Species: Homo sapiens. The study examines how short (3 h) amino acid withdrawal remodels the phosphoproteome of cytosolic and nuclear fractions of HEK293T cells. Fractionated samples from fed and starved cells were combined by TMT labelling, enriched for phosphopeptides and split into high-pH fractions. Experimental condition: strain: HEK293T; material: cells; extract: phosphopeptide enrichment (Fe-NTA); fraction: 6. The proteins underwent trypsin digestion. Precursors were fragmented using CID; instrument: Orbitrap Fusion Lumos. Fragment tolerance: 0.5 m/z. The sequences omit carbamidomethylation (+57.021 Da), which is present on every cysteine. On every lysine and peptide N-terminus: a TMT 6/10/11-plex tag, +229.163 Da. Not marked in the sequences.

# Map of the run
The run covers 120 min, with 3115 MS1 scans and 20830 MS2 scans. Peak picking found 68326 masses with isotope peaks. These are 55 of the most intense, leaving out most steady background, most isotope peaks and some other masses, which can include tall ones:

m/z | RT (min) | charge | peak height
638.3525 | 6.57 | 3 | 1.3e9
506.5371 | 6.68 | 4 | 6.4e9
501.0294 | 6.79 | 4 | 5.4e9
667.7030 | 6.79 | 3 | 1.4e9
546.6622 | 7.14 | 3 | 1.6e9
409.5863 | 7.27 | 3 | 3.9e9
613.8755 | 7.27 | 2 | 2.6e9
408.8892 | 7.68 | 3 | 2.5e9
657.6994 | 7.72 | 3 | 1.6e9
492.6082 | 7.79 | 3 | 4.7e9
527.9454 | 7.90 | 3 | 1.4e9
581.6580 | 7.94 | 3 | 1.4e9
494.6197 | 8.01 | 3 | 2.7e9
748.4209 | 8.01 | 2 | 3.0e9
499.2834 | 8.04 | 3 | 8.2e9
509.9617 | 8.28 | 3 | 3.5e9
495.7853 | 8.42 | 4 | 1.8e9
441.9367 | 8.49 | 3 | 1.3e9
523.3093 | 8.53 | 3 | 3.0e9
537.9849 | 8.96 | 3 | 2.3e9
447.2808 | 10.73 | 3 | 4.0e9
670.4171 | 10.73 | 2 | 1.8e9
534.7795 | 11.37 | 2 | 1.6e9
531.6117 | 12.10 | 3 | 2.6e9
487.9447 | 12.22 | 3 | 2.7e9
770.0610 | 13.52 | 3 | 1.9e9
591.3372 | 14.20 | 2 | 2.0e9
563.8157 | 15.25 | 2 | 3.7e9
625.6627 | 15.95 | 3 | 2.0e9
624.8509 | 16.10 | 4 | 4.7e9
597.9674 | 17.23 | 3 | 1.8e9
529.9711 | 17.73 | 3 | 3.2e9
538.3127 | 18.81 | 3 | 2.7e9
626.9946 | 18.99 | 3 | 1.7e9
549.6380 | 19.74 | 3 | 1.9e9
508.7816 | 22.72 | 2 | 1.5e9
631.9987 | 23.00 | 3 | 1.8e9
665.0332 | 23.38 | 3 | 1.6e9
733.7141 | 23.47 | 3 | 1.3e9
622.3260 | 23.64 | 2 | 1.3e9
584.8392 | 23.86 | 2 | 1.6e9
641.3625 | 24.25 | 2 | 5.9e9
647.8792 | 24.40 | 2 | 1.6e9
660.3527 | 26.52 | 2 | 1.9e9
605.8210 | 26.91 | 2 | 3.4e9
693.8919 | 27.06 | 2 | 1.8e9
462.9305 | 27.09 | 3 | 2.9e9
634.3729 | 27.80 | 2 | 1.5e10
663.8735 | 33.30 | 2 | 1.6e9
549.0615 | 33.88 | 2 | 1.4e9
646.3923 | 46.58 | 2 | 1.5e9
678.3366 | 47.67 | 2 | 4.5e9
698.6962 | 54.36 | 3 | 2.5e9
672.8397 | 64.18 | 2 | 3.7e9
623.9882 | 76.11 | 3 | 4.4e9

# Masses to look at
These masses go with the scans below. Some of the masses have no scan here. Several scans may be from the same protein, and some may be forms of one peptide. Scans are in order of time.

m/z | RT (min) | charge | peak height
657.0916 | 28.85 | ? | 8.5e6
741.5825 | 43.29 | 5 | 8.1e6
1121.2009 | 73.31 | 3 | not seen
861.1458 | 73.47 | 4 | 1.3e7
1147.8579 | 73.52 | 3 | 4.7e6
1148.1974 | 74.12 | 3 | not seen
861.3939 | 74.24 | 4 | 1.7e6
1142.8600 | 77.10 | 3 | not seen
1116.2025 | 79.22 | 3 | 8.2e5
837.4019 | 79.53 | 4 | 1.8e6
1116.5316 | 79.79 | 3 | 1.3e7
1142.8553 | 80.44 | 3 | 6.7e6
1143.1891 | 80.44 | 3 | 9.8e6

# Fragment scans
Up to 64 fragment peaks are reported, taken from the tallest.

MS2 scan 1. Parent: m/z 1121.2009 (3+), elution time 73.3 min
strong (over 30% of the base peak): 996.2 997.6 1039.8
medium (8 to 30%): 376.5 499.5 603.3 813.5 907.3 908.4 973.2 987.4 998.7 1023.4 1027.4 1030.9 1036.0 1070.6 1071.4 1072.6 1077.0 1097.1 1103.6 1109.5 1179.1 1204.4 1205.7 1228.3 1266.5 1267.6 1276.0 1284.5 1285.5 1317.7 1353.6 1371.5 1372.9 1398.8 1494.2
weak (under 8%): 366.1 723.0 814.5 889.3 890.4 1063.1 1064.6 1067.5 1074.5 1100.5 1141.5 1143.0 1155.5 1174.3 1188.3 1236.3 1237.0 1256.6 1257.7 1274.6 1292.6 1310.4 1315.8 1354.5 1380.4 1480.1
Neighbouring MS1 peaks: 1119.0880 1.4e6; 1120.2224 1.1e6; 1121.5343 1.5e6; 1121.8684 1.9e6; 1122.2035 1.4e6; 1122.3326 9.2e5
Potential peptides:
- M(ox)QNNSS(ph)PSISPNTSFTSDGSPSPLGGIK	speculative
- M(ox)QNNSSPSIS(ph)PNTSFTSDGSPSPLGGIK	speculative
- M(ox)QNNSSPS(ph)ISPNTSFTSDGSPSPLGGIK	speculative
- M(ox)QNNS(ph)SPSISPNTSFTSDGSPSPLGGIK	speculative
Localization is not certain.
Source protein: 5'-3' exoribonuclease 2 (XRN2, Q9H0D6)
Fragments explained for the leading candidate: y8++ at 499.5, y4 at 603.3, y13++ at 723.0, y6 at 813.5, y6 13C at 814.5, b6-H3PO4 at 889.3, y16++ at 890.4, b6 at 987.4, y18++ at 996.2, y8 at 997.6, y8 13C at 998.7, y19++ at 1039.8, y10 at 1141.5, y22-H2O++ at 1179.1, y22++ at 1188.3, b23-H3PO4++ at 1274.6, b9 at 1284.5, b9 13C at 1285.5, b10-H2O at 1353.6, b10 at 1371.5, b27++ at 1494.2

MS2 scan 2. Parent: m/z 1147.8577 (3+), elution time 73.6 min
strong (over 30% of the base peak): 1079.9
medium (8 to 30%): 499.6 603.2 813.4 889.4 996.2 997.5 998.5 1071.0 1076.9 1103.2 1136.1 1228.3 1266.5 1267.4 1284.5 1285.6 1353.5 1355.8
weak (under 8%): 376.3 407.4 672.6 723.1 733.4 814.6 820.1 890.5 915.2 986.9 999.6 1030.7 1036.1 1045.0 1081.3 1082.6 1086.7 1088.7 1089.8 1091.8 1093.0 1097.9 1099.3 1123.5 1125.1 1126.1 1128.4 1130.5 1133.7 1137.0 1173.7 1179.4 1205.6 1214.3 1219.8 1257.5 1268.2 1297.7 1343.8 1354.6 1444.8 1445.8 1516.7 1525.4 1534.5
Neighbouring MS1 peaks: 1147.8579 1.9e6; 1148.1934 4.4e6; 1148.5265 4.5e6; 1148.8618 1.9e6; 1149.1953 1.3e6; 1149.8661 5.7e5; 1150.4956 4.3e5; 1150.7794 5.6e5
Potential peptides:
- M(ox)QNNSS(ph)PSIS(ph)PNTSFTSDGSPSPLGGIK	speculative
- M(ox)QNNSSPS(ph)IS(ph)PNTSFTSDGSPSPLGGIK	speculative
- M(ox)QNNS(ph)SPSIS(ph)PNTSFTSDGSPSPLGGIK	speculative
- M(ox)QNNSSPS(ph)ISPNTS(ph)FTSDGSPSPLGGIK	speculative
Localization is not certain.
Source protein: 5'-3' exoribonuclease 2 (XRN2, Q9H0D6), if the peptide is right
Fragments explained for the leading candidate: y1 at 376.3, y6++ at 407.4, y8++ at 499.6, y4 at 603.2, b4 at 733.4, y6 at 813.4, y6 13C at 814.6, b6-H3PO4 at 889.4, y18++ at 996.2, y8 at 997.5, y8 13C at 998.5, y19-H3PO4++ at 1030.7, y19-NH3++ or y19-H2O++ at 1071.0, y19++ at 1079.9, y10-H2O at 1123.5, y20++ at 1136.1, y22++ at 1228.3, b9-H2O or b22-H3PO4++ at 1266.5, b9 at 1284.5, b9 13C at 1285.6, y12 at 1343.8, b10-H3PO4 at 1353.5, y13 at 1444.8

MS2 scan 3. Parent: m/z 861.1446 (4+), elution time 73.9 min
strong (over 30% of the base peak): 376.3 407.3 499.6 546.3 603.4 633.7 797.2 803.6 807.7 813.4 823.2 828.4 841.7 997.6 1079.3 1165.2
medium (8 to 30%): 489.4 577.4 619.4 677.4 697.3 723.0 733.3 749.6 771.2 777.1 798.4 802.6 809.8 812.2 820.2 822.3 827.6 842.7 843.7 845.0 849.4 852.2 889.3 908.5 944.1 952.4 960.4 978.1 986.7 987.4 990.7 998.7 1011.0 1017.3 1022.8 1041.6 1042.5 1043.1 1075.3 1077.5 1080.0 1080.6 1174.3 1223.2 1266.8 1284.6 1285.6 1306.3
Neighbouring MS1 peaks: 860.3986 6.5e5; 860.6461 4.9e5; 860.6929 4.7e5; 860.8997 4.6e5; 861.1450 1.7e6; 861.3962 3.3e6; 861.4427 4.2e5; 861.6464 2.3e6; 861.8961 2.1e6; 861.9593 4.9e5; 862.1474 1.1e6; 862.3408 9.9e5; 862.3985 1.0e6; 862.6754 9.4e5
Potential peptides:
- M(ox)QNNSS(ph)PSIS(ph)PNTSFTSDGSPSPLGGIK	speculative
- M(ox)QNNSS(ph)PS(ph)ISPNTSFTSDGSPSPLGGIK	speculative
- M(ox)QNNS(ph)SPSIS(ph)PNTSFTSDGSPSPLGGIK	speculative
Localization is not certain.
Source protein: 5'-3' exoribonuclease 2 (XRN2, Q9H0D6), if the peptide is right
Fragments explained for the leading candidate: y1 at 376.3, y6++ at 407.3, y2 at 489.4, y8++ at 499.6, y3 at 546.3, y4 at 603.4, b3 at 619.4, y13++ at 723.0, b4 at 733.3, y6 at 813.4, b6-H3PO4 at 889.3, b6 at 987.4, y8 at 997.6, y8 13C at 998.7, y19++ at 1079.3, b20++ at 1223.2, b9 at 1284.6, b9 13C at 1285.6, y24-H3PO4++ or b22-H2O++ at 1306.3

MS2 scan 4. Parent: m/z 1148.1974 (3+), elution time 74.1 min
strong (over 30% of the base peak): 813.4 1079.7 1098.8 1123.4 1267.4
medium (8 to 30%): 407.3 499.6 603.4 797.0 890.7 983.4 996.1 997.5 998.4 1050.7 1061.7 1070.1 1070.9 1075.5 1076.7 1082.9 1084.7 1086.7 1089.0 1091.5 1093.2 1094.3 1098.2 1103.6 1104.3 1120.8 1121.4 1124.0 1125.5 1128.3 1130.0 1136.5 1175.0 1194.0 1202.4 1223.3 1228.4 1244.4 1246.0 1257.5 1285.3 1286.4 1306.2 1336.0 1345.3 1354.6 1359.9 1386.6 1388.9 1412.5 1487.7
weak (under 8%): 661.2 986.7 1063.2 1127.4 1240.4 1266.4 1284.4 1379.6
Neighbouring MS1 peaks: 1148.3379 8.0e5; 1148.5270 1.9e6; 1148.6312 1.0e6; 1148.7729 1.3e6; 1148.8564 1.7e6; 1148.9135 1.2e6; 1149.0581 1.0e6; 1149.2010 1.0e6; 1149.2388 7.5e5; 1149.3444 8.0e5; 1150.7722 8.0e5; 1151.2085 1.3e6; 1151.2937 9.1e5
Potential peptides:
- M(ox)QNNSS(ph)PSIS(ph)PNTSFTSDGSPSPLGGIK isolated at M+1	speculative
- M(ox)QNNS(ph)SPSIS(ph)PNTSFTSDGSPSPLGGIK isolated at M+1	speculative
- M(ox)QNNSSPSIS(ph)PNTSFTSDGS(ph)PSPLGGIK isolated at M+1	speculative
- M(ox)QNNSS(ph)PSISPNTSFTSDGS(ph)PSPLGGIK isolated at M+1	speculative
Localization is not certain.
Source protein: 5'-3' exoribonuclease 2 (XRN2, Q9H0D6), if the peptide is right
Fragments explained for the leading candidate: y6++ at 407.3, y8++ at 499.6, y4 at 603.4, y6 at 813.4, y16++ at 890.7, y18++ at 996.1, y8 at 997.5, y8 13C at 998.4, y19++ at 1079.7, y9 at 1084.7, y20++ at 1136.5, b20++ at 1223.3, y22++ at 1228.4, b9-NH3 at 1267.4, b9 at 1284.4, b22-H2O++ or y24-H3PO4++ at 1306.2, y25++ at 1412.5

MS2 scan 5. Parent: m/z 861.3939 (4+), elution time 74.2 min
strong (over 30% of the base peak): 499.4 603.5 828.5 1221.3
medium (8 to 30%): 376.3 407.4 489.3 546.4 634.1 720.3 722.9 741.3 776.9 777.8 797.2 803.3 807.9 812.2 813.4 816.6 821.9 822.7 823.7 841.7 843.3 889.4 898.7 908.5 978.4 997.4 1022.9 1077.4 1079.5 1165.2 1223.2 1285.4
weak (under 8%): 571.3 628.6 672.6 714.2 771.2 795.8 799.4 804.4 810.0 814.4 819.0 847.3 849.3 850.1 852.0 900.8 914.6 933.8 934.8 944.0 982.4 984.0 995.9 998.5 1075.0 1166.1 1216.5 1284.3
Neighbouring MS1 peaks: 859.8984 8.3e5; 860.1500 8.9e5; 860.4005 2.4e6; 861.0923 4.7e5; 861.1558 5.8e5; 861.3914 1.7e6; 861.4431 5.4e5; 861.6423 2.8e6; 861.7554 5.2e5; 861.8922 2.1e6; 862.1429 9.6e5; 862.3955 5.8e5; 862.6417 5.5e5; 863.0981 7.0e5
Potential peptides:
- M(ox)QNNSS(ph)PSIS(ph)PNTSFTSDGSPSPLGGIK isolated at M+1	tentative
- M(ox)QNNSSPS(ph)IS(ph)PNTSFTSDGSPSPLGGIK isolated at M+1	speculative
- M(ox)QNNS(ph)SPSIS(ph)PNTSFTSDGSPSPLGGIK isolated at M+1	speculative
- M(ox)QNNSS(ph)PS(ph)ISPNTSFTSDGSPSPLGGIK isolated at M+1	speculative
Localization is not certain.
Source protein: 5'-3' exoribonuclease 2 (XRN2, Q9H0D6), if the peptide is right
Fragments explained for the leading candidate: y1 at 376.3, y6++ at 407.4, y2 at 489.3, y8++ at 499.4, y3 at 546.4, y10++ at 571.3, y4 at 603.5, y12++ at 672.6, y13++ at 722.9, b5-NH3 at 803.3, b5-NH3 13C at 804.4, y6 at 813.4, y6 13C at 814.4, b6-H3PO4 at 889.4, y18++ at 995.9, y8 at 997.4, y8 13C at 998.5, y19++ at 1079.5, b20++ at 1223.2, b9 at 1284.3

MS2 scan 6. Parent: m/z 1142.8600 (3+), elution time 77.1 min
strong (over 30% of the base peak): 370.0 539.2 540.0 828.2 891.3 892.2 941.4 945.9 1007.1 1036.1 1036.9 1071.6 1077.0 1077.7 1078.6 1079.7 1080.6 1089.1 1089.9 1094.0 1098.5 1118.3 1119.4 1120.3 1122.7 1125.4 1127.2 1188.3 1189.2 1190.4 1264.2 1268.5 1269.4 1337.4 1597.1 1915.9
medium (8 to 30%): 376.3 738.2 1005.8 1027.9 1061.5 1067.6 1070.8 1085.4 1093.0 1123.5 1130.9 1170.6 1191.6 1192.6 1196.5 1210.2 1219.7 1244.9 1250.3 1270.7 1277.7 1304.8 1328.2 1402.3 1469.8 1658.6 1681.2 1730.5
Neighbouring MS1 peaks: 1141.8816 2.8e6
Potential peptides:
- MQNNSSPSIS(ph)PNTSFTSDGSPS(ph)PLGGIK isolated at M+1	speculative
- MQNNSS(ph)PSISPNTSFTSDGSPS(ph)PLGGIK isolated at M+1	speculative
- MQNNSSPSISPNTSFTSDGS(ph)PS(ph)PLGGIK isolated at M+1	speculative
- MQNNSSPS(ph)ISPNTSFTSDGSPS(ph)PLGGIK isolated at M+1	speculative
Localization is not certain.
Source protein: 5'-3' exoribonuclease 2 (XRN2, Q9H0D6), if the peptide is right
Fragments explained for the leading candidate: y1 at 376.3, b6 at 891.3, y18++ at 1036.1, y19-H3PO4++ at 1070.8, y8 at 1077.7, b18-H2O++ at 1094.0, y19++ at 1119.4, b19-H2O++ at 1122.7, y20-H3PO4++ at 1127.2, b9-H2O or y21-H3PO4++ at 1170.6, y21++ at 1219.7, y22++ at 1268.5

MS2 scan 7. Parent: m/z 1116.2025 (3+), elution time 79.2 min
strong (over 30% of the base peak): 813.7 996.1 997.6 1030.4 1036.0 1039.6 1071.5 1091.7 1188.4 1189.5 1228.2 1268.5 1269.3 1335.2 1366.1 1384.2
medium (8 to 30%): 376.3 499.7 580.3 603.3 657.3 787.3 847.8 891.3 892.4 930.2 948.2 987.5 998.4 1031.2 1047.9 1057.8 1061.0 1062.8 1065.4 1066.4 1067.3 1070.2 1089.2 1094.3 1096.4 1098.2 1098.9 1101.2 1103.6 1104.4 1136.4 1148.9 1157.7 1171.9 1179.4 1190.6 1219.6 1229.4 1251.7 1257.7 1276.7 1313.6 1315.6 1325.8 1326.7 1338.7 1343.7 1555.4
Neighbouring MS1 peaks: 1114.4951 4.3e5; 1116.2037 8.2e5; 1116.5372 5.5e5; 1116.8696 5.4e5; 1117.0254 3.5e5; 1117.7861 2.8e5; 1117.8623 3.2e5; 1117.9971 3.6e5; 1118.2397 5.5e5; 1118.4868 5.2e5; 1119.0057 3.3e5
Potential peptides:
- MQNNSSPSISPNTSFTSDGS(ph)PSPLGGIK isolated at M+1	speculative
- MQNNSSPSIS(ph)PNTSFTSDGSPSPLGGIK isolated at M+1	speculative
- MQNNSS(ph)PSISPNTSFTSDGSPSPLGGIK isolated at M+1	speculative
- MQNNSSPSISPNTS(ph)FTSDGSPSPLGGIK isolated at M+1	speculative
Localization is not certain.
Source protein: 5'-3' exoribonuclease 2 (XRN2, Q9H0D6), if the peptide is right
Fragments explained for the leading candidate: y1 at 376.3, y4 or b3 at 603.3, b5-NH3 or y14-H3PO4++ at 787.3, y6 at 813.7, b6 at 891.3, y17++ at 987.5, y8 at 997.6, y8 13C at 998.4, y19-H3PO4++ at 1030.4, y18++ at 1036.0, b18++ at 1062.8, b19++ at 1091.7, y20++ at 1136.4, y21++ or y22-H3PO4++ at 1179.4, b9 at 1188.4, y22++ at 1228.2, b23++ or y24++ at 1315.6, y12-H3PO4 at 1325.8, y12-H3PO4 13C at 1326.7

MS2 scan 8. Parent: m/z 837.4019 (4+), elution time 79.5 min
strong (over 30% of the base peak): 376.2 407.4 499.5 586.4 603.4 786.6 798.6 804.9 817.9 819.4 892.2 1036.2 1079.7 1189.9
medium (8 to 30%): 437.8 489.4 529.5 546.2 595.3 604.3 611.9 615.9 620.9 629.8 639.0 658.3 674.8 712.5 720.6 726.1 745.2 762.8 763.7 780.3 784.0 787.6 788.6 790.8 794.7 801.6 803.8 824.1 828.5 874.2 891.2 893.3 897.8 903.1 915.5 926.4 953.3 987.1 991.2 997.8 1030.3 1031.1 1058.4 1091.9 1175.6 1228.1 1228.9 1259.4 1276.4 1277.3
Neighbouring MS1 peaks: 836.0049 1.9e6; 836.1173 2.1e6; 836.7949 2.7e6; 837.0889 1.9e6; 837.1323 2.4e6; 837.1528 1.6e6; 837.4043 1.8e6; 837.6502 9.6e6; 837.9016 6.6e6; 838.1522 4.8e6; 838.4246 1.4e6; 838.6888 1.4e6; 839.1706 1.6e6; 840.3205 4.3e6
Potential peptides:
- MQN(deam)NSSPSISPNTSFTSDGS(ph)PSPLGGIK	tentative
- MQNN(deam)SSPSISPNTSFTSDGS(ph)PSPLGGIK	speculative
- MQ(deam)NNSSPSISPNTSFTSDGS(ph)PSPLGGIK	speculative
Source protein: 5'-3' exoribonuclease 2 (XRN2, Q9H0D6)
Fragments explained for the leading candidate: y1 at 376.2, y6++ at 407.4, y2 at 489.4, y8++ at 499.5, y3 at 546.2, y4 at 603.4, y12++ at 712.5, b6 at 892.2, b6 13C at 893.3, b15-H2O++ at 903.1, y18++ at 1036.2, b8-H2O at 1058.4, y19++ at 1079.7, b19++ at 1091.9, b20++ at 1175.6, y22++ at 1228.1, b10 at 1276.4, b10 13C at 1277.3

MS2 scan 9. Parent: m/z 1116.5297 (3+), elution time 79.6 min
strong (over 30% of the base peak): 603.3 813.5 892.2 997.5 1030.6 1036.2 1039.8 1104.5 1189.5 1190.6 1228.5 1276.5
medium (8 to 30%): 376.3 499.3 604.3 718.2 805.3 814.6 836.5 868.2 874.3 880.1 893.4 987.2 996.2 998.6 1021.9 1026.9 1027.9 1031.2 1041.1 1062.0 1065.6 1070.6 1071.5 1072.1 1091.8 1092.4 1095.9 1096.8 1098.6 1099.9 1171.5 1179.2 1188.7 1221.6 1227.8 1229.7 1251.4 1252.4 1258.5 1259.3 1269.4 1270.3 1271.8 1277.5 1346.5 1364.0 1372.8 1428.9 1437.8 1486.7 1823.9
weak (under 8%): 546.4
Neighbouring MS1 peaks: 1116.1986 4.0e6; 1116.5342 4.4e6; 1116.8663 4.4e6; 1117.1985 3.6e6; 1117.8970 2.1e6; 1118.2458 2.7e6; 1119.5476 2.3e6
Potential peptides:
- MQN(deam)NSSPSISPNTSFTSDGS(ph)PSPLGGIK isolated at M+1	fair
- MQ(deam)NNSSPSISPNTSFTSDGS(ph)PSPLGGIK isolated at M+1	speculative
- MQNN(deam)SSPSISPNTSFTSDGS(ph)PSPLGGIK isolated at M+1	speculative
Source protein: 5'-3' exoribonuclease 2 (XRN2, Q9H0D6)
Fragments explained for the leading candidate: y1 at 376.3, y8++ at 499.3, y3 at 546.4, y4 at 603.3, b4 at 718.2, b5 at 805.3, y6 at 813.5, y6 13C at 814.6, y14++ at 836.5, b6-H2O at 874.3, y15++ at 880.1, b6 at 892.2, b6 13C at 893.4, y18-H3PO4++ or y17++ at 987.2, y8 at 997.5, y8 13C at 998.6, y18-H2O++ at 1026.9, y19-H3PO4++ at 1030.6, y18++ at 1036.2, y19-H2O++ at 1070.6, b19++ at 1091.8, b9-H2O at 1171.5, y22-H3PO4++ or y21++ at 1179.2, b9 at 1189.5, b9 13C at 1190.6, y10 at 1221.6, y22++ at 1228.5, b10-H2O or b22-H2O++ at 1258.5, y23++ at 1271.8, b10 at 1276.5, b10 13C at 1277.5, b24++ at 1372.8

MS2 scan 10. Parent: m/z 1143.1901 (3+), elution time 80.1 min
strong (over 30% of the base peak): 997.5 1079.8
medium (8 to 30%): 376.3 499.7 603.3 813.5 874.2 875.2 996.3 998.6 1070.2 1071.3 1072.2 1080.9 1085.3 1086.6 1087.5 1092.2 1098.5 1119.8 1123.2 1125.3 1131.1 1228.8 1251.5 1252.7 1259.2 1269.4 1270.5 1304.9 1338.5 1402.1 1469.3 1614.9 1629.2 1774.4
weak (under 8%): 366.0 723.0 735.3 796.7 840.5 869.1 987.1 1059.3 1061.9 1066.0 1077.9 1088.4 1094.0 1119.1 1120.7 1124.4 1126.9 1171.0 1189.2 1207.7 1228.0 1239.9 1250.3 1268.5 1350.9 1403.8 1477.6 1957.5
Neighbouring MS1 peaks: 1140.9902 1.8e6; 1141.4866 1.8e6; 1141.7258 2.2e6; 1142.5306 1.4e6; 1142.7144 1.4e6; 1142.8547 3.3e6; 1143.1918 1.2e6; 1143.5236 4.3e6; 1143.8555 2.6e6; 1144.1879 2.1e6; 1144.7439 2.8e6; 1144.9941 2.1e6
Potential peptides:
- MQNNSS(ph)PSIS(ph)PNTSFTSDGSPSPLGGIK isolated at M+2	tentative
- MQNNS(ph)SPSIS(ph)PNTSFTSDGSPSPLGGIK isolated at M+2	speculative
Localization is not certain.
Source protein: 5'-3' exoribonuclease 2 (XRN2, Q9H0D6), if the peptide is right
Fragments explained for the leading candidate: y1 at 376.3, y8++ at 499.7, y4 or b3 at 603.3, y13++ at 723.0, y14++ at 796.7, y6 at 813.5, b14-H3PO4++ at 869.1, y18-H2O++ at 987.1, y18++ at 996.3, y8 at 997.5, y8 13C at 998.6, y19++ at 1079.8, b17++ at 1085.3, y20-H3PO4++ at 1087.5, b18-H3PO4++ at 1094.0, y22++ at 1228.0, b9-NH3 at 1251.5, b9-NH3 13C at 1252.7, b9 at 1268.5, y26++ or b26++ at 1469.3

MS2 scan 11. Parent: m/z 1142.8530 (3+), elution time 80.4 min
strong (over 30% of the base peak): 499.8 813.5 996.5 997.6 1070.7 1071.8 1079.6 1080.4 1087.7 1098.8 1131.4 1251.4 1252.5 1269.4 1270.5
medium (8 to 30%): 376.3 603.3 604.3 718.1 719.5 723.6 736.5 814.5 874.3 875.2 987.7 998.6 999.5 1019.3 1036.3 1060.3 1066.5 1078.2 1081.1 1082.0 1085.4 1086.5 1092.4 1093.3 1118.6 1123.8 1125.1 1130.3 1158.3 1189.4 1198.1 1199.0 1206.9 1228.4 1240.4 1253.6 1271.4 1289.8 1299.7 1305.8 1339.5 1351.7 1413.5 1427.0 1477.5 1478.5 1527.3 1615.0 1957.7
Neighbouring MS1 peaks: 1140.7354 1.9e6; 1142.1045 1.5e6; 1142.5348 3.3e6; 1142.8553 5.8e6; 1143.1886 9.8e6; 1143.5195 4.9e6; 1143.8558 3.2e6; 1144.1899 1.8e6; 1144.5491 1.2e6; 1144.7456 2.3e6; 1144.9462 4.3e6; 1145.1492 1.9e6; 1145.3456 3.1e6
Potential peptides:
- MQN(deam)NS(ph)SPSIS(ph)PNTSFTSDGSPSPLGGIK	tentative
- MQNN(deam)S(ph)SPSIS(ph)PNTSFTSDGSPSPLGGIK	speculative
- MQ(deam)NNS(ph)SPSIS(ph)PNTSFTSDGSPSPLGGIK	speculative
- MQNNSS(ph)PSIS(ph)PNTSFTSDGSPSPLGGIK isolated at M+1	speculative
Source protein: 5'-3' exoribonuclease 2 (XRN2, Q9H0D6), if the peptide is right
Fragments explained for the leading candidate: y1 at 376.3, y8++ at 499.8, y4 at 603.3, y6 at 813.5, y6 13C at 814.5, b6-H3PO4 at 874.3, b6-H3PO4 13C at 875.2, y18++ at 996.5, y8 at 997.6, y8 13C at 998.6, y19++ at 1079.6, y22++ at 1228.4, b9-H2O at 1251.4, b9-H2O 13C at 1252.5, b9 at 1269.4, b9 13C at 1270.5

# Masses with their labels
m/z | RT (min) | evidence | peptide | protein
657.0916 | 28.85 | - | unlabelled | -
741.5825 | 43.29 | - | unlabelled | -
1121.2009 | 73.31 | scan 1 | M(ox)QNNSS(ph)PSISPNTSFTSDGSPSPLGGIK (site uncertain) | XRN2
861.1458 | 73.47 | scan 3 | M(ox)QNNSS(ph)PSIS(ph)PNTSFTSDGSPSPLGGIK (only a guess) | XRN2, if the peptide is right
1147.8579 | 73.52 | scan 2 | M(ox)QNNSS(ph)PSIS(ph)PNTSFTSDGSPSPLGGIK (only a guess) | XRN2, if the peptide is right
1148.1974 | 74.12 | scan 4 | M(ox)QNNSS(ph)PSIS(ph)PNTSFTSDGSPSPLGGIK isolated at M+1 (only a guess) | XRN2, if the peptide is right
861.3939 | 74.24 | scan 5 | M(ox)QNNSS(ph)PSIS(ph)PNTSFTSDGSPSPLGGIK isolated at M+1 (only a guess) | XRN2, if the peptide is right
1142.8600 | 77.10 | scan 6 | MQNNSSPSIS(ph)PNTSFTSDGSPS(ph)PLGGIK isolated at M+1 (only a guess) | XRN2, if the peptide is right
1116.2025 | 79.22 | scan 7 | MQNNSSPSISPNTSFTSDGS(ph)PSPLGGIK isolated at M+1 (only a guess) | XRN2, if the peptide is right
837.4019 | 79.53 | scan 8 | MQN(deam)NSSPSISPNTSFTSDGS(ph)PSPLGGIK (uncertain) | XRN2
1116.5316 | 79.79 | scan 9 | MQN(deam)NSSPSISPNTSFTSDGS(ph)PSPLGGIK isolated at M+1 (uncertain) | XRN2
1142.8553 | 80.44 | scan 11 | MQN(deam)NS(ph)SPSIS(ph)PNTSFTSDGSPSPLGGIK (only a guess) | XRN2, if the peptide is right
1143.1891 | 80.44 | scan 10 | MQNNSS(ph)PSIS(ph)PNTSFTSDGSPSPLGGIK isolated at M+2 (only a guess) | XRN2, if the peptide is right